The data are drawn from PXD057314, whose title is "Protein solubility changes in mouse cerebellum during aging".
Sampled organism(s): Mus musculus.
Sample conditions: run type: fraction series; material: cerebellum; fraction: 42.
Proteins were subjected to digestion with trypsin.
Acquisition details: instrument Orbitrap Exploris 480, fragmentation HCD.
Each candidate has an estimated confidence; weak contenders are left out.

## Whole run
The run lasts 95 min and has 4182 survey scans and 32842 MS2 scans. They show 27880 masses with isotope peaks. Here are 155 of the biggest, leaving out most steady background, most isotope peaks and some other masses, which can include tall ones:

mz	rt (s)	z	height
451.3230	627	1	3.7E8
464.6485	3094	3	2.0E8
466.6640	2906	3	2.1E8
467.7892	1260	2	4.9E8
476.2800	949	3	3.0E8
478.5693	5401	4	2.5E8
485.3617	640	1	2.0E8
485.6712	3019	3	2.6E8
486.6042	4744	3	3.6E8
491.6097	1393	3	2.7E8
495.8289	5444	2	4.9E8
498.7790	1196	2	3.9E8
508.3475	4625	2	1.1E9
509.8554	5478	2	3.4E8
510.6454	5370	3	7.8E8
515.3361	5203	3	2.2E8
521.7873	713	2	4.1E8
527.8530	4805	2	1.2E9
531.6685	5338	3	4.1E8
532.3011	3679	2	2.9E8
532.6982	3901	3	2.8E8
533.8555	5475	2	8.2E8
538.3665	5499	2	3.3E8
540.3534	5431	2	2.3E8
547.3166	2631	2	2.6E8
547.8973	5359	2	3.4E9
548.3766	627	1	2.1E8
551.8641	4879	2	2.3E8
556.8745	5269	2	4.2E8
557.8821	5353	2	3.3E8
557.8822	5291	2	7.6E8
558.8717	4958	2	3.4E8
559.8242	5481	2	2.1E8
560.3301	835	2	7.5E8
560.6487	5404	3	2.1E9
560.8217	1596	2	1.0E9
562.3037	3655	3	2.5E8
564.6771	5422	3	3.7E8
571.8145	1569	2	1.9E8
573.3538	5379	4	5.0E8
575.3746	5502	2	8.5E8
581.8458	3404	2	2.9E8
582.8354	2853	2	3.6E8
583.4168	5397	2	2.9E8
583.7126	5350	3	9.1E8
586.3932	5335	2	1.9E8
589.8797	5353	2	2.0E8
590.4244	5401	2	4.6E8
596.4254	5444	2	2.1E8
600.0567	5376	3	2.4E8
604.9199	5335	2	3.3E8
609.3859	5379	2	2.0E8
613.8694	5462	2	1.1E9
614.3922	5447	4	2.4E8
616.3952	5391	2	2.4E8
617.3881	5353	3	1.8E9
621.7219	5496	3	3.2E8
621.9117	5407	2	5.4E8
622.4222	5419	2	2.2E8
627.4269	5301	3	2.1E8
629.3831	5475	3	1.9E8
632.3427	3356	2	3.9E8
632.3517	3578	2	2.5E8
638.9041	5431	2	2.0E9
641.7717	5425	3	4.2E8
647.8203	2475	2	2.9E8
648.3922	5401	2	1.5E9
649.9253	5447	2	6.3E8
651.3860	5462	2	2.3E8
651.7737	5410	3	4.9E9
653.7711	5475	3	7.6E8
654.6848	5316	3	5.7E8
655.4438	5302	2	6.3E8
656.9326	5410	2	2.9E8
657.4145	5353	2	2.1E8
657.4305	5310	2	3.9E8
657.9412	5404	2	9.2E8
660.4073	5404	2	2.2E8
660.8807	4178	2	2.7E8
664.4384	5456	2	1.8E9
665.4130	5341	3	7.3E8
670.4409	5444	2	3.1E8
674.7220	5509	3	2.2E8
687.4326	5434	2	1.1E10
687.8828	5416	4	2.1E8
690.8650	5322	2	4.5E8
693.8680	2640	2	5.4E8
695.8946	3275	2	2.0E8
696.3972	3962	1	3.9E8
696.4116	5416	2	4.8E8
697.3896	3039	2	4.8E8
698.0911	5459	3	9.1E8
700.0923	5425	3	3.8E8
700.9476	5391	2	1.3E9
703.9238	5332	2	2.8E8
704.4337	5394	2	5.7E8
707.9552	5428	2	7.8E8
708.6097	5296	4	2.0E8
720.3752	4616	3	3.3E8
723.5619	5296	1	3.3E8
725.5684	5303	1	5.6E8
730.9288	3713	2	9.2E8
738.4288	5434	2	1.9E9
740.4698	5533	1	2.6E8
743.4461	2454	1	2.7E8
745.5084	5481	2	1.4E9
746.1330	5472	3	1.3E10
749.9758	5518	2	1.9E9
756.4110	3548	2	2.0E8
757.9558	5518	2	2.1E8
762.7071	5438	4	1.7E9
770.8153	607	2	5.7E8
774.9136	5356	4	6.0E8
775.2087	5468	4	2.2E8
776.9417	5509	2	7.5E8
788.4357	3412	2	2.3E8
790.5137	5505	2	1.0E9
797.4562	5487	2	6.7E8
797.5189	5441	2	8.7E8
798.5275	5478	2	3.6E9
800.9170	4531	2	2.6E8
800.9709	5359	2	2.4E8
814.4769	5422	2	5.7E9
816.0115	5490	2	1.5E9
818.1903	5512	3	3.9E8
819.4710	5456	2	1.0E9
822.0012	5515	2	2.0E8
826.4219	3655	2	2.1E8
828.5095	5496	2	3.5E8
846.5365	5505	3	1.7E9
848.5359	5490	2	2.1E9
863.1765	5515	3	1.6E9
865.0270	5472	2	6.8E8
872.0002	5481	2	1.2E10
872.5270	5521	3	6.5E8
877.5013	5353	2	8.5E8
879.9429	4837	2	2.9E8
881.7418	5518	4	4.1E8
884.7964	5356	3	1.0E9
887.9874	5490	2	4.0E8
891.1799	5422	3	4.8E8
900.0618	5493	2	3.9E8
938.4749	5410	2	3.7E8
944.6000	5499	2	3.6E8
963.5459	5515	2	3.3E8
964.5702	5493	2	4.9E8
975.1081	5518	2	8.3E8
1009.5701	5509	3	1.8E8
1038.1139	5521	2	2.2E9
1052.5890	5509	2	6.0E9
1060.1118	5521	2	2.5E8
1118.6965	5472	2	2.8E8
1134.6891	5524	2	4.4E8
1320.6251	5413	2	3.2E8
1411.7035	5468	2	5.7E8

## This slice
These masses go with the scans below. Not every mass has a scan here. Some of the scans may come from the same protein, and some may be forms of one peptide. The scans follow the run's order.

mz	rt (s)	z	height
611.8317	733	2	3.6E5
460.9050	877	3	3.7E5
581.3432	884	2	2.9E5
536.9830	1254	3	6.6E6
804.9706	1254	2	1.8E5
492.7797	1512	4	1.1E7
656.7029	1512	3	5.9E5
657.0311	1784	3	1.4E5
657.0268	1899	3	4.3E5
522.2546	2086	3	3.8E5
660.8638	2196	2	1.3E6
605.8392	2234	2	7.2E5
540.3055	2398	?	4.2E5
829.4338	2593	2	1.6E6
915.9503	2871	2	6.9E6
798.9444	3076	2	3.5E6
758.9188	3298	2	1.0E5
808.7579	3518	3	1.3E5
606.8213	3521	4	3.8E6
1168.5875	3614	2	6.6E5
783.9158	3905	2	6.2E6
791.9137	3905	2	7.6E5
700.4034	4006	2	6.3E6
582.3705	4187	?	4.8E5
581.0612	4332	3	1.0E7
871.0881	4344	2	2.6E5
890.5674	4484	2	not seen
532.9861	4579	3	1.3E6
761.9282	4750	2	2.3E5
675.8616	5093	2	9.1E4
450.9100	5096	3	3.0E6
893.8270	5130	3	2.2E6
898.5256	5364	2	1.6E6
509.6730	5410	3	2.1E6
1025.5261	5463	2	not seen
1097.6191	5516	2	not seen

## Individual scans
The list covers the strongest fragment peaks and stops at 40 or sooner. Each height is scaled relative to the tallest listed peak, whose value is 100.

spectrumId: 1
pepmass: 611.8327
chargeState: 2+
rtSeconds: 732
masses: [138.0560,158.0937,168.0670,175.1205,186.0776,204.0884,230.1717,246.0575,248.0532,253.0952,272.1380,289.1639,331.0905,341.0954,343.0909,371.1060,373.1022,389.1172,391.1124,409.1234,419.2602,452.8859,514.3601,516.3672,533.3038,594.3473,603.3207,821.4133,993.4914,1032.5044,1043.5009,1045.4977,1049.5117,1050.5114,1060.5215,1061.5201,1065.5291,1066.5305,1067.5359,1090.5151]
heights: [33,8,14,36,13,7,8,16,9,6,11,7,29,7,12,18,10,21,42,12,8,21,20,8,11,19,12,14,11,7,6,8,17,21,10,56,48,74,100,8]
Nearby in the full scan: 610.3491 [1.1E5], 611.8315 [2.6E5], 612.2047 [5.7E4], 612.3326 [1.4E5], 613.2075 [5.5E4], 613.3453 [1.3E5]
Suggested sequence: [TMTpro]-NNSNSLNR (prob. 90%)
From: Serine/threonine-protein phosphatase 4 regulatory subunit 2 (Ppp4r2, Q0VGB7)
Assigned peaks:
| m/z | ion |
|---|---|
| 175.1205 | y1 |
| 289.1639 | y2 |
| 603.3207 | y5 |
| 419.2602 | b1 |
| 533.3038 | b2 |
| 821.4133 | b5 |
| 158.0937 | y1-NH3 |
| 272.1380 | y2-NH3 |

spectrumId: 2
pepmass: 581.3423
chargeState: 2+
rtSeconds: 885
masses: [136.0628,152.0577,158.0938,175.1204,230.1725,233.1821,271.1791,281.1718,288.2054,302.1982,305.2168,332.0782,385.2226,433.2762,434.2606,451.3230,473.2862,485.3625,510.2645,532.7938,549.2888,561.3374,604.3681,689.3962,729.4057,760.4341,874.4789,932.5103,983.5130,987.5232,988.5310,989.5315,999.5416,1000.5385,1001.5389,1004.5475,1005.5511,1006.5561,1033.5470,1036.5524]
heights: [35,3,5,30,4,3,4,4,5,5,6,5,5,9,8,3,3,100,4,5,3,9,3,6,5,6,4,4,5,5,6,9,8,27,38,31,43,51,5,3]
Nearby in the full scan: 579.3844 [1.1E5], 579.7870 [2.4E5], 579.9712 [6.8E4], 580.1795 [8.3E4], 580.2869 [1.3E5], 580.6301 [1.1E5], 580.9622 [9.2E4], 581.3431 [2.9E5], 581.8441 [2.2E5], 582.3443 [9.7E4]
Suggested sequence: [TMTpro]-QQQANLR (prob. 99%)
From: G patch domain-containing protein 11 (Gpatch11, Q3UFS4)
Assigned peaks:
| m/z | ion |
|---|---|
| 175.1204 | y1 |
| 288.2054 | y2 |
| 473.2862 | y4 |
| 729.4057 | y6 |
| 433.2762 | b1 |
| 561.3374 | b2 |
| 689.3962 | b3 |
| 760.4341 | b4 |
| 874.4789 | b5 |
| 158.0938 | y1-NH3 |
| 271.1791 | y2-NH3 |
| 385.2226 | y3-NH3 |
| 305.2168 | whole tag |

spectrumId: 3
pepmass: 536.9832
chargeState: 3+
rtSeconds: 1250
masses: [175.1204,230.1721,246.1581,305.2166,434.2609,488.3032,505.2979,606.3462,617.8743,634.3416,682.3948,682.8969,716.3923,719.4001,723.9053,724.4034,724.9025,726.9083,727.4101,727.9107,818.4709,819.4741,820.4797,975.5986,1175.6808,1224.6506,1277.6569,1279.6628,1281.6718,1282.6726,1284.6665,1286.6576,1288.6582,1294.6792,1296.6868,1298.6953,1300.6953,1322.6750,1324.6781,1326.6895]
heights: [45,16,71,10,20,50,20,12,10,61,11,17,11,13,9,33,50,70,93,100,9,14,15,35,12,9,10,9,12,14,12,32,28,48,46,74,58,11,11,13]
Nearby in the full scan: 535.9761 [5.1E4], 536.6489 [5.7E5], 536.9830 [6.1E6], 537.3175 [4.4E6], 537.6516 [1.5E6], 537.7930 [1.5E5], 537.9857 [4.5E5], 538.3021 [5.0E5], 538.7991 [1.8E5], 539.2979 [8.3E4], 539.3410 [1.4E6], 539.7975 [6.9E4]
Suggested sequence: [TMTpro]-EAEPAK[TMTpro]EAR (prob. 99%)
From: Nischarin (Nisch, Q80TM9)
Assigned peaks:
| m/z | ion |
|---|---|
| 175.1204 | y1 |
| 246.1581 | y2 |
| 975.5986 | y6 |
| 488.3032 | y6²⁺ |
| 1175.6808 | y8 |
| 434.2609 | b1 |
| 505.2979 | b2 |
| 634.3416 | b3 |
| 617.8743 | b6²⁺ |
| 682.3948 | b7²⁺ |
| 606.3462 | a3 |
| 305.2166 | whole tag |
| 682.8969 | b7²⁺ M+1 |

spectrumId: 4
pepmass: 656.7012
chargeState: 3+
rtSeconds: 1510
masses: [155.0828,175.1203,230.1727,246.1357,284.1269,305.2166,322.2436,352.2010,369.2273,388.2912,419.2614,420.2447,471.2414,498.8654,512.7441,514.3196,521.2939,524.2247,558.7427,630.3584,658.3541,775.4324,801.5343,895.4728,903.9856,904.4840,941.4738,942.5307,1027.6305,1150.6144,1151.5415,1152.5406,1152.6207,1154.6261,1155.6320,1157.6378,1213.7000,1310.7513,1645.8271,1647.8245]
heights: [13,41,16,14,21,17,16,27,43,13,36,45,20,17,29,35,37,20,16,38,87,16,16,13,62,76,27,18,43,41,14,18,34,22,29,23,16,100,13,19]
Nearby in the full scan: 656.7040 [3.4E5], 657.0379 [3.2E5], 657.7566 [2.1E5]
Suggested sequence: [TMTpro]-DTHPGEPEK[TMTpro]PPR (prob. 99%)
From: Myelin expression factor 2 (Myef2, Q8C854)
Assigned peaks:
| m/z | ion |
|---|---|
| 175.1203 | y1 |
| 369.2273 | y3 |
| 801.5343 | y4 |
| 1027.6305 | y6 |
| 514.3196 | y6²⁺ |
| 1213.7000 | y8 |
| 1310.7513 | y9 |
| 420.2447 | b1 |
| 521.2939 | b2 |
| 658.3541 | b3 |
| 941.4738 | b6 |
| 471.2414 | b6²⁺ |
| 352.2010 | y3-NH3 |
| 630.3584 | a3 |
| 155.0828 | internal PG |
| 284.1269 | internal PGE |
| 942.5307 | internal PGEPEK[TMTpro] |
| 305.2166 | whole tag |

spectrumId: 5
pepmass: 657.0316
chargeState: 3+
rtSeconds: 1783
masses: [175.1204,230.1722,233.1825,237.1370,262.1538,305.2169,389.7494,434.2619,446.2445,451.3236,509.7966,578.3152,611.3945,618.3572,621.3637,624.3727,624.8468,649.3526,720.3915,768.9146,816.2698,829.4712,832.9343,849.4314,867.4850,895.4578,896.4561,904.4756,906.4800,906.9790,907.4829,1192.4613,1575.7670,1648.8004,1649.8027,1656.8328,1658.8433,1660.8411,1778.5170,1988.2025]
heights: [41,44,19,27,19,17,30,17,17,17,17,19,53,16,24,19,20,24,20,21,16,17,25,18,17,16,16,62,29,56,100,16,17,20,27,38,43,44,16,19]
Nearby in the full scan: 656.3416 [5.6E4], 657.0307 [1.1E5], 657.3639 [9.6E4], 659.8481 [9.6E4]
Suggested sequence: [TMTpro]-ESGAAEQVDNK[TMTpro]GR (prob. 99%)
From: Rabankyrin-5 (Ankfy1, Q810B6)
Assigned peaks:
| m/z | ion |
|---|---|
| 175.1204 | y1 |
| 389.7494 | y4²⁺ |
| 434.2619 | b1 |
| 578.3152 | b3 |
| 649.3526 | b4 |
| 720.3915 | b5 |
| 849.4314 | b6 |
| 305.2169 | whole tag |

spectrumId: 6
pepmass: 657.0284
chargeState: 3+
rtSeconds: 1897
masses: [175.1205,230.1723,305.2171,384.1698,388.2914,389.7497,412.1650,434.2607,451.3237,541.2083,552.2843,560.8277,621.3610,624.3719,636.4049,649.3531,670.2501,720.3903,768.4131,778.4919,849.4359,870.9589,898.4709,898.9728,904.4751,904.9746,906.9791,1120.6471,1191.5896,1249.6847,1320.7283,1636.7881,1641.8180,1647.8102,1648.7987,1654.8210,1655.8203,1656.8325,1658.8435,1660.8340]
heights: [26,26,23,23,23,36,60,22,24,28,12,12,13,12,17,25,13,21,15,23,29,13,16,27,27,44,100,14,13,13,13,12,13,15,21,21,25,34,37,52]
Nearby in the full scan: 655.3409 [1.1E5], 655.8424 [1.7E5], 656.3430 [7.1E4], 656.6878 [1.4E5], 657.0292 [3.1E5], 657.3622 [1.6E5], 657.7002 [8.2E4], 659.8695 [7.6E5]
The same precursor as scan 5, but 2 min later. Recurring here: scan 5's b1, b4, b5, b6, y1 and y4²⁺.
Suggested sequence: [TMTpro]-ESGAAEQVDNK[TMTpro]GR (prob. 99%)
From: Rabankyrin-5 (Ankfy1, Q810B6)
Assigned peaks:
| m/z | ion |
|---|---|
| 175.1205 | y1 |
| 778.4919 | y4 |
| 389.7497 | y4²⁺ |
| 1120.6471 | y7 |
| 560.8277 | y7²⁺ |
| 1249.6847 | y8 |
| 1320.7283 | y9 |
| 768.4131 | y12²⁺ |
| 434.2607 | b1 |
| 649.3531 | b4 |
| 720.3903 | b5 |
| 849.4359 | b6 |
| 1191.5896 | b9 |
| 621.3610 | a4 |
| 305.2171 | whole tag |

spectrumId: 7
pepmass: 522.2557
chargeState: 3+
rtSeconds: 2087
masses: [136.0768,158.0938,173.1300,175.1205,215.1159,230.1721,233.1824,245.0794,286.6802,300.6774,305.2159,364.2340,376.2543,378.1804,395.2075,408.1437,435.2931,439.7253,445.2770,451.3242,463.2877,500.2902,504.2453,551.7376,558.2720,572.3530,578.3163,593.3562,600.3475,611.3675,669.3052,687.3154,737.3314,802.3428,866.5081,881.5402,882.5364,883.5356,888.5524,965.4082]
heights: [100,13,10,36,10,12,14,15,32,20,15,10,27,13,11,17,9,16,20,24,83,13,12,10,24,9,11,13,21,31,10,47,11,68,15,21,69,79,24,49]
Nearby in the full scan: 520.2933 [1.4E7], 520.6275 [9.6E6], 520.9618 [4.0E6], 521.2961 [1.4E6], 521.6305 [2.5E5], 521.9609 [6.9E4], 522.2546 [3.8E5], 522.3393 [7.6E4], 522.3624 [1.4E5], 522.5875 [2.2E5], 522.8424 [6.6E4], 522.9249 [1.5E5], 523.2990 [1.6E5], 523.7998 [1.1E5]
Suggested sequence: [TMTpro]-ASHYDEYYGR (prob. 99%)
From: U2 small nuclear ribonucleoprotein auxiliary factor 35 kDa subunit-related protein 2 (Zrsr2, Q62377)
Assigned peaks:
| m/z | ion |
|---|---|
| 175.1205 | y1 |
| 395.2075 | y3 |
| 558.2720 | y4 |
| 687.3154 | y5 |
| 802.3428 | y6 |
| 965.4082 | y7 |
| 551.7376 | y8²⁺ |
| 376.2543 | b1 |
| 463.2877 | b2 |
| 600.3475 | b3 |
| 300.6774 | b3²⁺ |
| 439.7253 | b5²⁺ |
| 504.2453 | b6²⁺ |
| 158.0938 | y1-NH3 |
| 215.1159 | y2-NH3 |
| 378.1804 | y3-NH3 |
| 669.3052 | y5-H2O |
| 445.2770 | b2-H2O |
| 435.2931 | a2 |
| 572.3530 | a3 |
| 245.0794 | internal DE |
| 408.1437 | internal YDE |
| 136.0768 | imm. Y |
| 305.2159 | whole tag |

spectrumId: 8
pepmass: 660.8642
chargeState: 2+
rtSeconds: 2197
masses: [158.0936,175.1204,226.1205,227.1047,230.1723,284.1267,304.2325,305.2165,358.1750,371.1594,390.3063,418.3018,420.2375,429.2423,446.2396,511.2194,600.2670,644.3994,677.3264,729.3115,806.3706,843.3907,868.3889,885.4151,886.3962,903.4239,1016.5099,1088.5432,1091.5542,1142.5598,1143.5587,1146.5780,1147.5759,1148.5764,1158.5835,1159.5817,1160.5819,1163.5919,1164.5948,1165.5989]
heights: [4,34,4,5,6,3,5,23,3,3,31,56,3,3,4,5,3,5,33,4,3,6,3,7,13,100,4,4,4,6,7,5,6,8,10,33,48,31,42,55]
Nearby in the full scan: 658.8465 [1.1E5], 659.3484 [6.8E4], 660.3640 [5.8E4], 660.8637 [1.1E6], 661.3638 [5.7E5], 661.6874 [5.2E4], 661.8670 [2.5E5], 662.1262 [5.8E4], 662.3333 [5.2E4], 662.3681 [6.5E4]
Suggested sequence: [TMTpro]-IPEGSSAAER (prob. 99%)
From: 2-oxoglutarate and iron-dependent oxygenase domain-containing protein 3 (Ogfod3, Q9D136)
Assigned peaks:
| m/z | ion |
|---|---|
| 175.1204 | y1 |
| 446.2396 | y4 |
| 677.3264 | y7 |
| 806.3706 | y8 |
| 903.4239 | y9 |
| 418.3018 | b1 |
| 644.3994 | b3 |
| 158.0936 | y1-NH3 |
| 358.1750 | y3-NH3 |
| 885.4151 | y9-H2O |
| 886.3962 | y9-NH3 |
| 390.3063 | a1 |
| 227.1047 | internal PE |
| 284.1267 | internal PEG |
| 371.1594 | internal PEGS |
| 305.2165 | whole tag |

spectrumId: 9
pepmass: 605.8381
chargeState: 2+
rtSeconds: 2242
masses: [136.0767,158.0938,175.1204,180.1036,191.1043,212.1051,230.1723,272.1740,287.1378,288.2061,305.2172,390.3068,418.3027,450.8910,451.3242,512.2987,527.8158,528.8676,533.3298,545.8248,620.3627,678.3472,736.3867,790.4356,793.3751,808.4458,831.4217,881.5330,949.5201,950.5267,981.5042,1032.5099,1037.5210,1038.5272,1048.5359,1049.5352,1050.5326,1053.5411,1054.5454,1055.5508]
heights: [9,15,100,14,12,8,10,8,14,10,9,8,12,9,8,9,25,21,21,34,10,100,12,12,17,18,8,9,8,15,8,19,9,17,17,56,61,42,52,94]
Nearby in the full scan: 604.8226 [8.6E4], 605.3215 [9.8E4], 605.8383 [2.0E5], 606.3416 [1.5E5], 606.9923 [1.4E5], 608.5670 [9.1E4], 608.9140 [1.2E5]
Suggested sequence: [TMTpro]-IDSSTVER (prob. 99%)
From: Ataxin-1 (Atxn1, P54254)
Assigned peaks:
| m/z | ion |
|---|---|
| 175.1204 | y1 |
| 678.3472 | y6 |
| 793.3751 | y7 |
| 418.3027 | b1 |
| 533.3298 | b2 |
| 620.3627 | b3 |
| 808.4458 | b5 |
| 158.0938 | y1-NH3 |
| 287.1378 | y2-NH3 |
| 790.4356 | b5-H2O |
| 390.3068 | a1 |
| 305.2172 | whole tag |

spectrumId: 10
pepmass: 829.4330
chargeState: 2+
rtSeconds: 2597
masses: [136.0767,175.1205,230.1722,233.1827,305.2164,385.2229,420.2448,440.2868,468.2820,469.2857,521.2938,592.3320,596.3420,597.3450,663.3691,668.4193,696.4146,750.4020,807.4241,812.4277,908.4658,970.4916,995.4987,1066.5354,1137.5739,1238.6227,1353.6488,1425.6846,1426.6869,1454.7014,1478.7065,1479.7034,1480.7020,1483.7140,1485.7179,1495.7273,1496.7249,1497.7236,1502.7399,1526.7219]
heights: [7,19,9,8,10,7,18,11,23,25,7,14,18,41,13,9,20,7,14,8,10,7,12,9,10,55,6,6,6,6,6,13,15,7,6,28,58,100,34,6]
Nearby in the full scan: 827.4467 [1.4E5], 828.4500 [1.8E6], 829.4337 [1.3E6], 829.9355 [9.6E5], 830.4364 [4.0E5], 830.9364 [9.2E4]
Suggested sequence: [TMTpro]-DTAASGYGTQNIR (prob. 99%)
From: Nitric oxide synthase-interacting protein (Nosip, Q9D6T0)
Assigned peaks:
| m/z | ion |
|---|---|
| 175.1205 | y1 |
| 908.4658 | y8 |
| 995.4987 | y9 |
| 1066.5354 | y10 |
| 1137.5739 | y11 |
| 1238.6227 | y12 |
| 420.2448 | b1 |
| 521.2938 | b2 |
| 592.3320 | b3 |
| 663.3691 | b4 |
| 750.4020 | b5 |
| 807.4241 | b6 |
| 970.4916 | b7 |
| 385.2229 | y3-NH3 |
| 136.0767 | imm. Y |
| 305.2164 | whole tag |

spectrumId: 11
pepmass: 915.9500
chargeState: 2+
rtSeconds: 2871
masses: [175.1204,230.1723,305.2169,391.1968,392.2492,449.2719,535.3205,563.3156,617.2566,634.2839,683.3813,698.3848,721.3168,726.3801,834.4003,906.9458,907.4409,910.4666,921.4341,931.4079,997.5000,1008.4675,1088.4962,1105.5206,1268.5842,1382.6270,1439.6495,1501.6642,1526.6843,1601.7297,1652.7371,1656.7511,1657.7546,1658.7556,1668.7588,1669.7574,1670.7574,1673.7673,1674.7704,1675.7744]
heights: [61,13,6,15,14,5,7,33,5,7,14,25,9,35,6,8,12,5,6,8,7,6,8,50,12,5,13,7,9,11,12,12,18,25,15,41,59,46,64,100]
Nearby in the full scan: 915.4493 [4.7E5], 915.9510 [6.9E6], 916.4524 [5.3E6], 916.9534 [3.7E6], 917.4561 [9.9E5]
Suggested sequence: [TMTpro]-SGNYPSSLSNETDR (prob. 99%)
From: LanC-like protein 2 (Lancl2, Q9JJK2)
Assigned peaks:
| m/z | ion |
|---|---|
| 175.1204 | y1 |
| 391.1968 | y3 |
| 634.2839 | y5 |
| 721.3168 | y6 |
| 834.4003 | y7 |
| 921.4341 | y8 |
| 1008.4675 | y9 |
| 1105.5206 | y10 |
| 1268.5842 | y11 |
| 1382.6270 | y12 |
| 1439.6495 | y13 |
| 392.2492 | b1 |
| 449.2719 | b2 |
| 563.3156 | b3 |
| 726.3801 | b4 |
| 910.4666 | b6 |
| 997.5000 | b7 |
| 617.2566 | y5-NH3 |
| 1088.4962 | y10-NH3 |
| 535.3205 | a3 |
| 698.3848 | a4 |
| 906.9458 | precursor-H2O²⁺ |
| 907.4409 | precursor-NH3²⁺ |
| 305.2169 | whole tag |

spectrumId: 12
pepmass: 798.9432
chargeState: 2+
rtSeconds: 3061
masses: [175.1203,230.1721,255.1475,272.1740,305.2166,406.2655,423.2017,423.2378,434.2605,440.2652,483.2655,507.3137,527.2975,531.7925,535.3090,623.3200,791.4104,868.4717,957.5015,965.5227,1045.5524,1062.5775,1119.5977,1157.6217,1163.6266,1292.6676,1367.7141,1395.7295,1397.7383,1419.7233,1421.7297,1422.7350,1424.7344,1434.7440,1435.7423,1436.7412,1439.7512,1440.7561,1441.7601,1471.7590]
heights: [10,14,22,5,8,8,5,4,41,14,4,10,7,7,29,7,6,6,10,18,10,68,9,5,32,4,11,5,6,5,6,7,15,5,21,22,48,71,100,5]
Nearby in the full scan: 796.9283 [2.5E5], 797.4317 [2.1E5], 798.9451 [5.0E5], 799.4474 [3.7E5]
Suggested sequence: [TMTpro]-ETPPGGNLSPAPR (prob. 99%)
From: Protein PRRC2A (Prrc2a, Q7TSC1)
Assigned peaks:
| m/z | ion |
|---|---|
| 175.1203 | y1 |
| 272.1740 | y2 |
| 440.2652 | y4 |
| 527.2975 | y5 |
| 868.4717 | y9 |
| 965.5227 | y10 |
| 483.2655 | y10²⁺ |
| 1062.5775 | y11 |
| 531.7925 | y11²⁺ |
| 1163.6266 | y12 |
| 434.2605 | b1 |
| 535.3090 | b2 |
| 957.5015 | b7 |
| 1157.6217 | b9 |
| 255.1475 | y2-NH3 |
| 423.2378 | y4-NH3 |
| 1045.5524 | y11-NH3 |
| 406.2655 | a1 |
| 507.3137 | a2 |
| 423.2017 | internal PPGGN |
| 305.2166 | whole tag |

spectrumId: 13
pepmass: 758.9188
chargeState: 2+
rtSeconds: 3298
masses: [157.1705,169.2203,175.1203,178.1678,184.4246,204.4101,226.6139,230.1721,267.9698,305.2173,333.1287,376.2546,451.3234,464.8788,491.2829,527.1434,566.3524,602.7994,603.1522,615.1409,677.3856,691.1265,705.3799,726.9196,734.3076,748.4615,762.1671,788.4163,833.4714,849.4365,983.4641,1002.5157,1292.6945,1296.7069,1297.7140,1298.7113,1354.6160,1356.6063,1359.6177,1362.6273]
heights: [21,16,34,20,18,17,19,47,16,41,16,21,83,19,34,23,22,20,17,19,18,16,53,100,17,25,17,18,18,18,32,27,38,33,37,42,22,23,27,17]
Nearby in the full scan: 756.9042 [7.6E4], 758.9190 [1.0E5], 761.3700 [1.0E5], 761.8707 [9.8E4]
Suggested sequence: [TMTpro]-ADVDM[Oxidation]VDK[TMTpro] (prob. 99%)
From: Rabankyrin-5 (Ankfy1, Q810B6)
Assigned peaks:
| m/z | ion |
|---|---|
| 451.3234 | y1 |
| 566.3524 | y2 |
| 376.2546 | b1 |
| 491.2829 | b2 |
| 705.3799 | b4 |
| 748.4615 | y4-CH4SO |
| 788.4163 | b5-CH4SO |
| 1002.5157 | b7-CH4SO |
| 677.3856 | a4 |
| 726.9196 | precursor-CH4SO²⁺ |
| 305.2173 | whole tag |

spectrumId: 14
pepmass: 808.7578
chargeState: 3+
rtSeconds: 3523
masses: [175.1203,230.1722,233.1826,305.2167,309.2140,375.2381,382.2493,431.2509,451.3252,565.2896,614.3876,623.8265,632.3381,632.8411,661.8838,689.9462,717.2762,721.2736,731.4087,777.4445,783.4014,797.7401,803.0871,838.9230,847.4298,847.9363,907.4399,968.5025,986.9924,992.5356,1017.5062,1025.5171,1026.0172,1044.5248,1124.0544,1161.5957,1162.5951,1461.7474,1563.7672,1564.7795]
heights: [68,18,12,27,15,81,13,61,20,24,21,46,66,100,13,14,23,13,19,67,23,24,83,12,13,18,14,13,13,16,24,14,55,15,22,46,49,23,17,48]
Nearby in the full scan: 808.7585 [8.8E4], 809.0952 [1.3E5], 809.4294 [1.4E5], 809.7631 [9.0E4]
Suggested sequence: [TMTpro]-RREDSLSDSSQQLQDSLR (prob. 90%)
From: ELKS/Rab6-interacting/CAST family member 1 (Erc1, Q99MI1)
Assigned peaks:
| m/z | ion |
|---|---|
| 175.1203 | y1 |
| 375.2381 | y3 |
| 731.4087 | y6 |
| 1161.5957 | y10 |
| 1563.7672 | y14 |
| 309.2140 | b2²⁺ |
| 431.2509 | b4²⁺ |
| 632.3381 | b8²⁺ |
| 783.4014 | b11²⁺ |
| 847.4298 | b12²⁺ |
| 1025.5171 | b15²⁺ |
| 623.8265 | b8-NH3²⁺ |
| 838.9230 | b12-NH3²⁺ |
| 803.0871 | precursor-NH3³⁺ |
| 305.2167 | whole tag |
| 632.8411 | b8²⁺ M+1 |
| 847.9363 | b12²⁺ M+1 |
| 1162.5951 | y10 M+1 |

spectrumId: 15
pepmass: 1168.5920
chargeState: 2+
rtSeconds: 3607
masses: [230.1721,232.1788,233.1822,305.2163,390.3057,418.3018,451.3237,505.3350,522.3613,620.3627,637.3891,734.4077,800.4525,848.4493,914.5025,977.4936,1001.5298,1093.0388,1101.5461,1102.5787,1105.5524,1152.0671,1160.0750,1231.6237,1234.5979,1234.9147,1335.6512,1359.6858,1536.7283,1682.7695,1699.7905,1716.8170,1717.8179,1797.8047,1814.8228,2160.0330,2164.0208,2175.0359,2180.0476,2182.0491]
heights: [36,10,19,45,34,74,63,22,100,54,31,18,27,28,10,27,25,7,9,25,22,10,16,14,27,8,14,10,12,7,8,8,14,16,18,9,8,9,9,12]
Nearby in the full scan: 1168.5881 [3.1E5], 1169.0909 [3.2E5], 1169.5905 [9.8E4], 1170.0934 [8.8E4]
Suggested sequence: [TMTpro]-ISDNNEQETSNYDAK[TMTpro] (prob. 99%)
From: General transcription factor IIIC, polypeptide 3 (Gtf3c3, Q3TMP1)
Assigned peaks:
| m/z | ion |
|---|---|
| 451.3237 | y1 |
| 522.3613 | y2 |
| 637.3891 | y3 |
| 800.4525 | y4 |
| 914.5025 | y5 |
| 1001.5298 | y6 |
| 1102.5787 | y7 |
| 1231.6237 | y8 |
| 1359.6858 | y9 |
| 1716.8170 | y12 |
| 418.3018 | b1 |
| 505.3350 | b2 |
| 620.3627 | b3 |
| 734.4077 | b4 |
| 848.4493 | b5 |
| 977.4936 | b6 |
| 1105.5524 | b7 |
| 1234.5979 | b8 |
| 1335.6512 | b9 |
| 1536.7283 | b11 |
| 1699.7905 | b12 |
| 1814.8228 | b13 |
| 1682.7695 | b12-NH3 |
| 1797.8047 | b13-NH3 |
| 390.3057 | a1 |
| 1160.0750 | precursor-NH3²⁺ |
| 305.2163 | whole tag |
| 1717.8179 | y12 M+1 |

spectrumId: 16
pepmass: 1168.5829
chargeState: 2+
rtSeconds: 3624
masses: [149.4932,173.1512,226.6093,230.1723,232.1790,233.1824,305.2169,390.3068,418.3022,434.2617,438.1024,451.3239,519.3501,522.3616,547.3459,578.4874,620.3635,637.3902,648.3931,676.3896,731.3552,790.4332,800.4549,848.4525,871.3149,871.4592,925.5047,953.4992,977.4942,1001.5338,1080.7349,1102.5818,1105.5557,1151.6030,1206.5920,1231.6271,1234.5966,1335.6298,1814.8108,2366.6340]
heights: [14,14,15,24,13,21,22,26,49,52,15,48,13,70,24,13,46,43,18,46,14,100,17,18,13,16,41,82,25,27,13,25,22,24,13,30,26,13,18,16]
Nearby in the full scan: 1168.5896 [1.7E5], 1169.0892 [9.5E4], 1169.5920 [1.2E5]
Same precursor as scan 15 and at about the same time. Shared peaks include that scan's b13, y1, y2, y3, y4, y6, y7 and y8.
Suggested sequence: [TMTpro]-ISDNNEQETSNYDAK[TMTpro] (prob. 90%)
From: General transcription factor IIIC, polypeptide 3 (Gtf3c3, Q3TMP1)
Assigned peaks:
| m/z | ion |
|---|---|
| 451.3239 | y1 |
| 522.3616 | y2 |
| 637.3902 | y3 |
| 800.4549 | y4 |
| 1001.5338 | y6 |
| 1102.5818 | y7 |
| 1231.6271 | y8 |
| 418.3022 | b1 |
| 620.3635 | b3 |
| 848.4525 | b5 |
| 977.4942 | b6 |
| 1105.5557 | b7 |
| 1234.5966 | b8 |
| 1814.8108 | b13 |
| 390.3068 | a1 |
| 305.2169 | whole tag |

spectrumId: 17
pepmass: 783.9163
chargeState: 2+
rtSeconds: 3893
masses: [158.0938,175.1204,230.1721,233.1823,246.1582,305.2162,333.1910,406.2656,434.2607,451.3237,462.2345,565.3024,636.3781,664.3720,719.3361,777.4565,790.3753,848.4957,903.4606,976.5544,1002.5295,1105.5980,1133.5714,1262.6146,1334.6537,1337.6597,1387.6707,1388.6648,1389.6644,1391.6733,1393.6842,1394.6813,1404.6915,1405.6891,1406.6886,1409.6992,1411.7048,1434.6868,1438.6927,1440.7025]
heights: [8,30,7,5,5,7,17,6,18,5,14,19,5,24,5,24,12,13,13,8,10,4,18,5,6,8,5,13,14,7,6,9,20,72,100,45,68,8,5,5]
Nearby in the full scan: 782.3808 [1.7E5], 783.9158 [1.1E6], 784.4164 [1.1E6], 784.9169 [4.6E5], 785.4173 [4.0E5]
Suggested sequence: [TMTpro]-EMVLAQEESAR (prob. 99%)
From: ELKS/Rab6-interacting/CAST family member 1 (Erc1, Q99MI1)
Assigned peaks:
| m/z | ion |
|---|---|
| 175.1204 | y1 |
| 246.1582 | y2 |
| 333.1910 | y3 |
| 462.2345 | y4 |
| 719.3361 | y6 |
| 790.3753 | y7 |
| 903.4606 | y8 |
| 1002.5295 | y9 |
| 1133.5714 | y10 |
| 434.2607 | b1 |
| 565.3024 | b2 |
| 664.3720 | b3 |
| 777.4565 | b4 |
| 848.4957 | b5 |
| 976.5544 | b6 |
| 1105.5980 | b7 |
| 158.0938 | y1-NH3 |
| 406.2656 | a1 |
| 636.3781 | a3 |
| 305.2162 | whole tag |

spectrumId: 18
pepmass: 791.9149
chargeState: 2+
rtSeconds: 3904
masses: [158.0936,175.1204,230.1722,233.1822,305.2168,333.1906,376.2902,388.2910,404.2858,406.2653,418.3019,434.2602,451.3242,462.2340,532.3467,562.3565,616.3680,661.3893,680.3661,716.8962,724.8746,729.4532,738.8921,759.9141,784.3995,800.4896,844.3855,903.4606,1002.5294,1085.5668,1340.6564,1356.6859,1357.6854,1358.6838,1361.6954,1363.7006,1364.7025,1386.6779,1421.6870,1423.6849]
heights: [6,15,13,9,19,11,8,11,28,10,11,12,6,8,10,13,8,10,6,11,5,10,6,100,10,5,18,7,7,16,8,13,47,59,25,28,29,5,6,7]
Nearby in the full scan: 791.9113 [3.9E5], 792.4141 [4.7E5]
Against scan 17, this peptide measures about 16.00 Da heavier. The peaks in common include scan 17's b1, y1, y3, y4, y8 and y9. Moved by the same mass: that scan's b3 to 680.3661.
Suggested sequence: [TMTpro]-EM[Oxidation]VLAQEESAR (prob. 90%)
From: ELKS/Rab6-interacting/CAST family member 1 (Erc1, Q99MI1)
Assigned peaks:
| m/z | ion |
|---|---|
| 175.1204 | y1 |
| 333.1906 | y3 |
| 462.2340 | y4 |
| 903.4606 | y8 |
| 1002.5294 | y9 |
| 434.2602 | b1 |
| 680.3661 | b3 |
| 158.0936 | y1-NH3 |
| 1085.5668 | y10-CH4SO |
| 616.3680 | b3-CH4SO |
| 729.4532 | b4-CH4SO |
| 800.4896 | b5-CH4SO |
| 406.2653 | a1 |
| 759.9141 | precursor-CH4SO²⁺ |
| 305.2168 | whole tag |

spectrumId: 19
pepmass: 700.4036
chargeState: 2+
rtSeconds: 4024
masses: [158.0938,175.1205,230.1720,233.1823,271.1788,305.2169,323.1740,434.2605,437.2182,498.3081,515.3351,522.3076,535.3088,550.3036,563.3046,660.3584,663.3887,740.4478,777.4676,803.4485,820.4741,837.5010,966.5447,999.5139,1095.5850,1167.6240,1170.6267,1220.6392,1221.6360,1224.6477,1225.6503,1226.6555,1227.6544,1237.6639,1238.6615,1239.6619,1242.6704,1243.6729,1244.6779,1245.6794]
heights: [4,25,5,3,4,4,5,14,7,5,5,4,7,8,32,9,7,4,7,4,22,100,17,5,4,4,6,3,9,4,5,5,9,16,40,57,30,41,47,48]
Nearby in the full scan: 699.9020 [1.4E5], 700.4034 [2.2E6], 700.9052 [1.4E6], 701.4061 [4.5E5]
Suggested sequence: [TMTpro]-EEPPQNLLR (prob. 99%)
From: Protein-L-isoaspartate O-methyltransferase domain-containing protein 1 (Pcmtd1, P59913)
Assigned peaks:
| m/z | ion |
|---|---|
| 175.1205 | y1 |
| 515.3351 | y4 |
| 740.4478 | y6 |
| 837.5010 | y7 |
| 966.5447 | y8 |
| 434.2605 | b1 |
| 563.3046 | b2 |
| 660.3584 | b3 |
| 999.5139 | b6 |
| 158.0938 | y1-NH3 |
| 271.1788 | y2-NH3 |
| 498.3081 | y4-NH3 |
| 820.4741 | y7-NH3 |
| 535.3088 | a2 |
| 323.1740 | internal PPQ |
| 437.2182 | internal PPQN |
| 550.3036 | internal PPQNL |
| 663.3887 | internal PPQNLL |
| 305.2169 | whole tag |

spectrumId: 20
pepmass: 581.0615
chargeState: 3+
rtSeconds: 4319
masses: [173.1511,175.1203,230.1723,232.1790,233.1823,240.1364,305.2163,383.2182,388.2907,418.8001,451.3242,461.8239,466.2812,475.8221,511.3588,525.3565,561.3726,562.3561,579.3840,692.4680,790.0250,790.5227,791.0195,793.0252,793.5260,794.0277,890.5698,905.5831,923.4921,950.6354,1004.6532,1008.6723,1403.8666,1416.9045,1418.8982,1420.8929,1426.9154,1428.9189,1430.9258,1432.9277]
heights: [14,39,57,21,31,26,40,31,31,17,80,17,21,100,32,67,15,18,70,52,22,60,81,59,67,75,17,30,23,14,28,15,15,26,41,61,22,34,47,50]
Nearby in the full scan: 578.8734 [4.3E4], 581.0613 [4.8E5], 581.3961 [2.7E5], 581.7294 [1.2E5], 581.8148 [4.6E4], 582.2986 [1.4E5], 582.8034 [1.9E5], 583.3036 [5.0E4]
Suggested sequence: [TMTpro]-K[TMTpro]VNVLQK[TMTpro] (prob. 99%)
From: ELKS/Rab6-interacting/CAST family member 1 (Erc1, Q99MI1)
Assigned peaks:
| m/z | ion |
|---|---|
| 451.3242 | y1 |
| 579.3840 | y2 |
| 692.4680 | y3 |
| 905.5831 | y5 |
| 1004.6532 | y6 |
| 418.8001 | b2²⁺ |
| 950.6354 | b3 |
| 475.8221 | b3²⁺ |
| 525.3565 | b4²⁺ |
| 561.3726 | y2-H2O |
| 562.3561 | y2-NH3 |
| 305.2163 | whole tag |

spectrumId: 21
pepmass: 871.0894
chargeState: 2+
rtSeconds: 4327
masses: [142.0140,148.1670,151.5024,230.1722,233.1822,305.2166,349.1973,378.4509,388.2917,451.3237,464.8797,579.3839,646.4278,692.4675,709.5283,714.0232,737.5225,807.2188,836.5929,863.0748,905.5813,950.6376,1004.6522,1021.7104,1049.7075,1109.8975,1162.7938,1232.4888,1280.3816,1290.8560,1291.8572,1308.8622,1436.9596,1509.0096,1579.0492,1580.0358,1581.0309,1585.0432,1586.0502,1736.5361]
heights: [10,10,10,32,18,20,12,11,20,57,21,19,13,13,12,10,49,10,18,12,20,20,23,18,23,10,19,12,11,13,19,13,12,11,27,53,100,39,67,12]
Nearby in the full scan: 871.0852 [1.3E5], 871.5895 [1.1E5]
Same neutral mass as scan 20, at another charge and at about the same time. Shared peaks include that scan's b3, y1, y2, y3, y5 and y6.
Suggested sequence: [TMTpro]-K[TMTpro]VNVLQK[TMTpro] (prob. 99%)
From: ELKS/Rab6-interacting/CAST family member 1 (Erc1, Q99MI1)
Assigned peaks:
| m/z | ion |
|---|---|
| 451.3237 | y1 |
| 579.3839 | y2 |
| 692.4675 | y3 |
| 905.5813 | y5 |
| 1004.6522 | y6 |
| 737.5225 | b1 |
| 836.5929 | b2 |
| 950.6376 | b3 |
| 1049.7075 | b4 |
| 1162.7938 | b5 |
| 1290.8560 | b6 |
| 709.5283 | a1 |
| 1021.7104 | a4 |
| 305.2166 | whole tag |
| 1291.8572 | b6 M+1 |

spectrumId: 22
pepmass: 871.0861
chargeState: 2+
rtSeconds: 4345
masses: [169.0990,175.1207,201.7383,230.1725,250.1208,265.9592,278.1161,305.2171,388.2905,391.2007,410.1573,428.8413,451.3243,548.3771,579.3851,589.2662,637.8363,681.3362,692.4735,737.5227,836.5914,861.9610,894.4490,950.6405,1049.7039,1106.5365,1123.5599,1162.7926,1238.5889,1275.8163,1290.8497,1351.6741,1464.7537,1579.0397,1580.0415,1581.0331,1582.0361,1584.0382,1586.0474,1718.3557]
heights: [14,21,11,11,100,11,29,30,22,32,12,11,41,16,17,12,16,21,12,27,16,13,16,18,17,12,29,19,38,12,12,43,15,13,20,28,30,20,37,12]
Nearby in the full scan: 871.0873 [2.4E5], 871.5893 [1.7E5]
Same neutral mass as scan 20, at another charge and at about the same time. Shared peaks include that scan's b3, y1, y2 and y3.
Suggested sequence: [TMTpro]-K[TMTpro]VNVLQK[TMTpro] (prob. 99%)
From: ELKS/Rab6-interacting/CAST family member 1 (Erc1, Q99MI1)
Assigned peaks:
| m/z | ion |
|---|---|
| 451.3243 | y1 |
| 579.3851 | y2 |
| 692.4735 | y3 |
| 737.5227 | b1 |
| 836.5914 | b2 |
| 950.6405 | b3 |
| 1049.7039 | b4 |
| 1162.7926 | b5 |
| 1290.8497 | b6 |
| 305.2171 | whole tag |

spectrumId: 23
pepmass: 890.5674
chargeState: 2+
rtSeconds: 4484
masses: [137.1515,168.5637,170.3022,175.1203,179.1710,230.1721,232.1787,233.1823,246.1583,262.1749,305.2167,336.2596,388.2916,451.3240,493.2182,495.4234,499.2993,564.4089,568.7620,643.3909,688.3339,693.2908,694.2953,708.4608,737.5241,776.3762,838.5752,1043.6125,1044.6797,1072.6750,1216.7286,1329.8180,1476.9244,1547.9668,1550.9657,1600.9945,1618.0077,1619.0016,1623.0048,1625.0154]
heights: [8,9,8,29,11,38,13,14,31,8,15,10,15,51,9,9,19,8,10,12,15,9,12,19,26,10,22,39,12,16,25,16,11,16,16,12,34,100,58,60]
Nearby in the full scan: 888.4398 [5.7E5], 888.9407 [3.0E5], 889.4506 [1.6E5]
Suggested sequence: [TMTpro]-K[TMTpro]TSFGSLK[TMTpro] (prob. 99%)
From: NADH dehydrogenase [ubiquinone] flavoprotein 1, mitochondrial (Ndufv1, Q91YT0)
Assigned peaks:
| m/z | ion |
|---|---|
| 451.3240 | y1 |
| 564.4089 | y2 |
| 708.4608 | y4 |
| 1043.6125 | y7 |
| 737.5241 | b1 |
| 838.5752 | b2 |
| 1072.6750 | b4 |
| 1216.7286 | b6 |
| 1329.8180 | b7 |
| 1044.6797 | a4 |
| 305.2167 | whole tag |

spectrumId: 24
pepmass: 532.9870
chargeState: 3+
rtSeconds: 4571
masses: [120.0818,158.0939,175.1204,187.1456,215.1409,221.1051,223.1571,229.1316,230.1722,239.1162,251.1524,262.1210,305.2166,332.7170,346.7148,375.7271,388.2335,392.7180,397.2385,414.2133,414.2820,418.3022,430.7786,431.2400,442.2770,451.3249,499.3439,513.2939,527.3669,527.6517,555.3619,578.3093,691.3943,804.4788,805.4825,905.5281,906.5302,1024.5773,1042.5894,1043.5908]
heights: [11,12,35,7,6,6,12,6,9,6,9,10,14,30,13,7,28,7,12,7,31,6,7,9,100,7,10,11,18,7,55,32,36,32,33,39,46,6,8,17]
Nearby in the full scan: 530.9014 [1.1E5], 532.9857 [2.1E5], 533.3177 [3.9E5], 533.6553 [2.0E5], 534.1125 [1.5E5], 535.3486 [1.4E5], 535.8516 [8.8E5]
Suggested sequence: [TMTpro]-HLHTLIFNAAR (prob. 99%)
From: 5'-nucleotidase domain-containing protein 3 (Nt5dc3, Q3UHB1)
Assigned peaks:
| m/z | ion |
|---|---|
| 175.1204 | y1 |
| 431.2400 | y4 |
| 578.3093 | y5 |
| 691.3943 | y6 |
| 804.4788 | y7 |
| 905.5281 | y8 |
| 1042.5894 | y9 |
| 442.2770 | b1 |
| 555.3619 | b2 |
| 346.7148 | b3²⁺ |
| 397.2385 | b4²⁺ |
| 158.0939 | y1-NH3 |
| 229.1316 | y2-NH3 |
| 414.2133 | y4-NH3 |
| 1024.5773 | y9-H2O |
| 388.2335 | b4-H2O²⁺ |
| 414.2820 | a1 |
| 527.3669 | a2 |
| 187.1456 | internal TL-CO |
| 215.1409 | internal TL |
| 221.1051 | internal HT-H2O |
| 223.1571 | internal LH-CO |
| 239.1162 | internal HT |
| 251.1524 | internal LH |
| 262.1210 | internal FN |
| 120.0818 | imm. F |
| 305.2166 | whole tag |
| 805.4825 | y7 M+1 |

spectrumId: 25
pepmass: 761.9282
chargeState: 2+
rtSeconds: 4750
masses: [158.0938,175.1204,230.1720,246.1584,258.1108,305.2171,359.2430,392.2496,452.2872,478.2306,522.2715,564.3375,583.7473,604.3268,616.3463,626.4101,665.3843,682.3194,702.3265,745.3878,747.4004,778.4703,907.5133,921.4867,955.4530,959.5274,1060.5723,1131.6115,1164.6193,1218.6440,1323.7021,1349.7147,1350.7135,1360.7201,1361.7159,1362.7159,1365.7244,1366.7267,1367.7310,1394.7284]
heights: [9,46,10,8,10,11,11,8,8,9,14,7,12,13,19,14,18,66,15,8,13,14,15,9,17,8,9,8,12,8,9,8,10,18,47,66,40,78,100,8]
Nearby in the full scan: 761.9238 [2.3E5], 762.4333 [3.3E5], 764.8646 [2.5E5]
Suggested sequence: [TMTpro]-SATTLEQEIAR (prob. 99%)
From: DnaJ homolog subfamily C member 17 (Dnajc17, Q91WT4)
Assigned peaks:
| m/z | ion |
|---|---|
| 175.1204 | y1 |
| 246.1584 | y2 |
| 359.2430 | y3 |
| 616.3463 | y5 |
| 745.3878 | y6 |
| 959.5274 | y8 |
| 1060.5723 | y9 |
| 1131.6115 | y10 |
| 392.2496 | b1 |
| 564.3375 | b3 |
| 665.3843 | b4 |
| 778.4703 | b5 |
| 907.5133 | b6 |
| 1164.6193 | b8 |
| 158.0938 | y1-NH3 |
| 522.2715 | y9-NH3²⁺ |
| 305.2171 | whole tag |

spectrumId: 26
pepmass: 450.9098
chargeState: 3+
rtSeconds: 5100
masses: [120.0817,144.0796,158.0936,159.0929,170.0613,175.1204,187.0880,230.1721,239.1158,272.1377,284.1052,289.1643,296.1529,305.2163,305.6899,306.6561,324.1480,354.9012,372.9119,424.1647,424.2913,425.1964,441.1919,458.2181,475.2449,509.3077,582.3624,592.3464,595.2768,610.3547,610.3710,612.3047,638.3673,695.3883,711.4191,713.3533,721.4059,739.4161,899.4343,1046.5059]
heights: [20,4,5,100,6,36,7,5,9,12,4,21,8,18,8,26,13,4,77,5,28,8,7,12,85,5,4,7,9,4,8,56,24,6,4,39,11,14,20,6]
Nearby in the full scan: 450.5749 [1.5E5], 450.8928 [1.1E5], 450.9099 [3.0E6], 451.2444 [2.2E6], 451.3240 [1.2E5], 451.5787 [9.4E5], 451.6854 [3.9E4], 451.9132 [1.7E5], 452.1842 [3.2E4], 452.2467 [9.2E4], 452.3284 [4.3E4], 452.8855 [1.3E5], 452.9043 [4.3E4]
Suggested sequence: [TMTpro]-FWTHWNR (prob. 99%)
From: Splicing factor 3A subunit 2 (Sf3a2, G3UVU2)
Assigned peaks:
| m/z | ion |
|---|---|
| 175.1204 | y1 |
| 289.1643 | y2 |
| 475.2449 | y3 |
| 612.3047 | y4 |
| 306.6561 | y4²⁺ |
| 713.3533 | y5 |
| 899.4343 | y6 |
| 638.3673 | b2 |
| 739.4161 | b3 |
| 158.0936 | y1-NH3 |
| 272.1377 | y2-NH3 |
| 458.2181 | y3-NH3 |
| 595.2768 | y4-NH3 |
| 721.4059 | b3-H2O |
| 424.2913 | a1 |
| 610.3710 | a2 |
| 711.4191 | a3 |
| 239.1158 | internal TH |
| 296.1529 | internal HW-CO |
| 324.1480 | internal HW |
| 425.1964 | internal WTH |
| 120.0817 | imm. F |
| 159.0929 | imm. W |
| 305.2163 | whole tag |

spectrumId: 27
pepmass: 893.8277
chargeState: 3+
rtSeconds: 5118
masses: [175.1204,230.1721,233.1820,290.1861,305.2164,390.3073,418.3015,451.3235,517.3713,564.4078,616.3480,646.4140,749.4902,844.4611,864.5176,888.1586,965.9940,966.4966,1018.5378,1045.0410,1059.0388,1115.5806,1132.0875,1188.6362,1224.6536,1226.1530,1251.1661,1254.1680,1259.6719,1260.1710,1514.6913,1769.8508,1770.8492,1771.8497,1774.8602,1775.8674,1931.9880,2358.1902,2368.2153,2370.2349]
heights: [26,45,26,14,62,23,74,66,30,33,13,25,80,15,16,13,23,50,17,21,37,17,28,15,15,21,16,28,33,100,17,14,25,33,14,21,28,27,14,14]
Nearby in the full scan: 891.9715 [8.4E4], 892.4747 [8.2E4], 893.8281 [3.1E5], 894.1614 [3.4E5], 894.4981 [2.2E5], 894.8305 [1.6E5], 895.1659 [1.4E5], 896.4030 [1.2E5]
Suggested sequence: [TMTpro]-IVENGQERVEVEEDGQLK[TMTpro] (prob. 90%)
From: DnaJ homolog subfamily B member 6 (Dnajb6, O54946)
Assigned peaks:
| m/z | ion |
|---|---|
| 451.3235 | y1 |
| 564.4078 | y2 |
| 749.4902 | y4 |
| 864.5176 | y5 |
| 418.3015 | b1 |
| 517.3713 | b2 |
| 646.4140 | b3 |
| 965.9940 | b14²⁺ |
| 390.3073 | a1 |
| 888.1586 | precursor-NH3³⁺ |
| 305.2164 | whole tag |
| 966.4966 | b14²⁺ M+1 |

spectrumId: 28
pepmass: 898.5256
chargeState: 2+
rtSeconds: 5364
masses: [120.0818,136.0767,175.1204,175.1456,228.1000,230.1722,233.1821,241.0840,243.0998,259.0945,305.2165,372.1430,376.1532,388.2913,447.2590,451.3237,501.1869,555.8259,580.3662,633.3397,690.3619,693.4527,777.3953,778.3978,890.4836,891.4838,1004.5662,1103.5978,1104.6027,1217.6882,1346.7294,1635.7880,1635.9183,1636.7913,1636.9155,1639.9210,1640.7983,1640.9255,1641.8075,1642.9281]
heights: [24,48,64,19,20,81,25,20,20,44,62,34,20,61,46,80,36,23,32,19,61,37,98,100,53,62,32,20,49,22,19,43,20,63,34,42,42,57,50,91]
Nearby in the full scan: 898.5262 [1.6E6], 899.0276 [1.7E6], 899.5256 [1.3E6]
Suggested sequence: [Acetyl]-AEEEVAK[TMTpro]LEK[TMTpro] (prob. 90%)
From: Rabankyrin-5 (Ankfy1, Q810B6)
Assigned peaks:
| m/z | ion |
|---|---|
| 451.3237 | y1 |
| 580.3662 | y2 |
| 693.4527 | y3 |
| 243.0998 | b2 |
| 372.1430 | b3 |
| 501.1869 | b4 |
| 1103.5978 | b7 |
| 305.2165 | whole tag |

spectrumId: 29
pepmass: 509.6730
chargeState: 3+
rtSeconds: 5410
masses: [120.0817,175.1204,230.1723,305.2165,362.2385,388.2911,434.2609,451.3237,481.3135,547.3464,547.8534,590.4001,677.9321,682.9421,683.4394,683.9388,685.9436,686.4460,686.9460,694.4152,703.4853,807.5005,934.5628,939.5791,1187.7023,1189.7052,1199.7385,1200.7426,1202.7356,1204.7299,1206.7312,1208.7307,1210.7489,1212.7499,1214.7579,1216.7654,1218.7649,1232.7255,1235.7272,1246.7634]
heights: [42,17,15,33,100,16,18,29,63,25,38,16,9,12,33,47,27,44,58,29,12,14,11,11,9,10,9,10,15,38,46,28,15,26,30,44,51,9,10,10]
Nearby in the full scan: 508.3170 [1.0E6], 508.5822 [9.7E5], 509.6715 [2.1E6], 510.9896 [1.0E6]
Suggested sequence: [TMTpro]-ELFLLRK[TMTpro] (prob. 99%)
From: ELKS/Rab6-interacting/CAST family member 1 (Erc1, Q99MI1) (or a close relative)
Assigned peaks:
| m/z | ion |
|---|---|
| 451.3237 | y1 |
| 434.2609 | b1 |
| 547.3464 | b2 |
| 694.4152 | b3 |
| 807.5005 | b4 |
| 590.4001 | y2-NH3 |
| 703.4853 | y3-NH3 |
| 120.0817 | imm. F |
| 305.2165 | whole tag |

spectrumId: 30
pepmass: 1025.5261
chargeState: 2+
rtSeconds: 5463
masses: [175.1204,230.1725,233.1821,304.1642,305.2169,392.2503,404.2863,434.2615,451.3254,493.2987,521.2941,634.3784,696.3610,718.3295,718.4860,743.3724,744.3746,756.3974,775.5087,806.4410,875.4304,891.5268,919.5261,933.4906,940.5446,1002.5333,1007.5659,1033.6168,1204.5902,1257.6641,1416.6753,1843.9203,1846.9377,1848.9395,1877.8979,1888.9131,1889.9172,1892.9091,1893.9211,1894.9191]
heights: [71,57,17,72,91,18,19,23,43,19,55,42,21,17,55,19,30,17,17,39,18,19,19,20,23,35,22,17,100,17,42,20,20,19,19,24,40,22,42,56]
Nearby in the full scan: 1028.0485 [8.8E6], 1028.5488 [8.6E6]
Suggested sequence: [TMTpro]-SELPDSIESALQGDER (prob. 99%)
From: E3 ubiquitin-protein ligase HECTD1 (Hectd1, Q69ZR2)
Assigned peaks:
| m/z | ion |
|---|---|
| 175.1204 | y1 |
| 304.1642 | y2 |
| 875.4304 | y8 |
| 1204.5902 | y11 |
| 1416.6753 | y13 |
| 392.2503 | b1 |
| 521.2941 | b2 |
| 634.3784 | b3 |
| 933.4906 | b6 |
| 493.2987 | a2 |
| 305.2169 | whole tag |

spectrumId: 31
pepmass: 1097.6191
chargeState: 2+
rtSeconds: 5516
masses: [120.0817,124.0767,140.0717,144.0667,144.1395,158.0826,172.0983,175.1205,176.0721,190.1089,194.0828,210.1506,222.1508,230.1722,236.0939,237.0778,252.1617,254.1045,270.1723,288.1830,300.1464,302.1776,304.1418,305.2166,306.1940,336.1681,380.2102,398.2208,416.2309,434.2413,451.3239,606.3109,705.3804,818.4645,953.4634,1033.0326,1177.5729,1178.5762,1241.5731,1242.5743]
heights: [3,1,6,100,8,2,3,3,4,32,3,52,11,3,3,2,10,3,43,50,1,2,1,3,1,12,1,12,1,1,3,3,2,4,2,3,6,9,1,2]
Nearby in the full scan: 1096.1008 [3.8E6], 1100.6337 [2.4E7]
Suggested sequence: [TMTpro]-MFLITNSPSSFVDK[TMTpro] (prob. 60%)
From: 5'-nucleotidase domain-containing protein 3 (Nt5dc3, Q3UHB1), if the peptide is right
Assigned peaks:
| m/z | ion |
|---|---|
| 451.3239 | y1 |
| 120.0817 | imm. F |
| 305.2166 | whole tag |

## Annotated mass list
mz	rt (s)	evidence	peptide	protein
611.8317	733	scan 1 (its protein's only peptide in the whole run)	[TMTpro]-NNSNSLNR	Ppp4r2 (rests on one peptide)
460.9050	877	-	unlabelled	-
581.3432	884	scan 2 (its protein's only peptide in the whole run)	[TMTpro]-QQQANLR	Gpatch11 (rests on one peptide)
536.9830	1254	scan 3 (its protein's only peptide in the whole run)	[TMTpro]-EAEPAK[TMTpro]EAR	Nisch (rests on one peptide)
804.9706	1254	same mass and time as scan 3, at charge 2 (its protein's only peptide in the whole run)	[TMTpro]-EAEPAK[TMTpro]EAR	Nisch (rests on one peptide)
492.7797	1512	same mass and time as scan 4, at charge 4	[TMTpro]-DTHPGEPEK[TMTpro]PPR	Myef2
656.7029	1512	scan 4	[TMTpro]-DTHPGEPEK[TMTpro]PPR	Myef2
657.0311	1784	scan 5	[TMTpro]-ESGAAEQVDNK[TMTpro]GR	Ankfy1
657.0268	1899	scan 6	[TMTpro]-ESGAAEQVDNK[TMTpro]GR	Ankfy1
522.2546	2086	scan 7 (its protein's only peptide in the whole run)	[TMTpro]-ASHYDEYYGR	Zrsr2 (rests on one peptide)
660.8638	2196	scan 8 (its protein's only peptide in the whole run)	[TMTpro]-IPEGSSAAER	Ogfod3 (rests on one peptide)
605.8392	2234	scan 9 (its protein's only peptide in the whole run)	[TMTpro]-IDSSTVER	Atxn1 (rests on one peptide)
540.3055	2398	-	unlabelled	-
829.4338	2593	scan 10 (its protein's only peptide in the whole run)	[TMTpro]-DTAASGYGTQNIR	Nosip (rests on one peptide)
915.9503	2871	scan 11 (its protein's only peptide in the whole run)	[TMTpro]-SGNYPSSLSNETDR	Lancl2 (rests on one peptide)
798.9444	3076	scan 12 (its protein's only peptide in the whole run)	[TMTpro]-ETPPGGNLSPAPR	Prrc2a (rests on one peptide)
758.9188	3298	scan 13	[TMTpro]-ADVDM[Oxidation]VDK[TMTpro]	Ankfy1
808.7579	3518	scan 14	[TMTpro]-RREDSLSDSSQQLQDSLR	Erc1
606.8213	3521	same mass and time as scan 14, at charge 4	[TMTpro]-RREDSLSDSSQQLQDSLR	Erc1
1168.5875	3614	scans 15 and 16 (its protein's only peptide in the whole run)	[TMTpro]-ISDNNEQETSNYDAK[TMTpro]	Gtf3c3 (rests on one peptide)
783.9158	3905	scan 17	[TMTpro]-EMVLAQEESAR	Erc1
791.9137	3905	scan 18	[TMTpro]-EM[Oxidation]VLAQEESAR	Erc1
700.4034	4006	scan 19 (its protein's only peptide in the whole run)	[TMTpro]-EEPPQNLLR	Pcmtd1 (rests on one peptide)
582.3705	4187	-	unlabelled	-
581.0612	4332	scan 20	[TMTpro]-K[TMTpro]VNVLQK[TMTpro]	Erc1
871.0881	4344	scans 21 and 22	[TMTpro]-K[TMTpro]VNVLQK[TMTpro]	Erc1
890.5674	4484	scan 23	[TMTpro]-K[TMTpro]TSFGSLK[TMTpro]	Ndufv1
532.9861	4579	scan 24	[TMTpro]-HLHTLIFNAAR	Nt5dc3
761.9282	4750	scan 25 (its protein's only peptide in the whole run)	[TMTpro]-SATTLEQEIAR	Dnajc17 (rests on one peptide)
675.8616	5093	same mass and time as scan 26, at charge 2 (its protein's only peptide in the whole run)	[TMTpro]-FWTHWNR	Sf3a2 (rests on one peptide)
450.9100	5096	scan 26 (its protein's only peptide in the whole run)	[TMTpro]-FWTHWNR	Sf3a2 (rests on one peptide)
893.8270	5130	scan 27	[TMTpro]-IVENGQERVEVEEDGQLK[TMTpro]	Dnajb6
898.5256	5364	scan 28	[Acetyl]-AEEEVAK[TMTpro]LEK[TMTpro]	Ankfy1
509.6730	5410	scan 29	[TMTpro]-ELFLLRK[TMTpro]	Erc1 (or a close relative)
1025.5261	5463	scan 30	[TMTpro]-SELPDSIESALQGDER	Hectd1
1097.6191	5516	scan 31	[TMTpro]-MFLITNSPSSFVDK[TMTpro] (uncertain)	Nt5dc3, if the peptide is right

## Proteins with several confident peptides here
- Scans 5, 6, 13 and 28: 3 peptides of Rabankyrin-5 (Ankfy1, Q810B6). These scans cover residues 2-11, 280-287 and 860-872 of its 1169 residues.
- Scans 14, 17, 18, 20, 21, 22 and 29: 4 peptides of ELKS/Rab6-interacting/CAST family member 1 (Erc1, Q99MI1). These scans cover residues 280-286, 572-578, 820-837 and 861-871 of its 1120 residues. 1 of the peptides could also come from a close relative.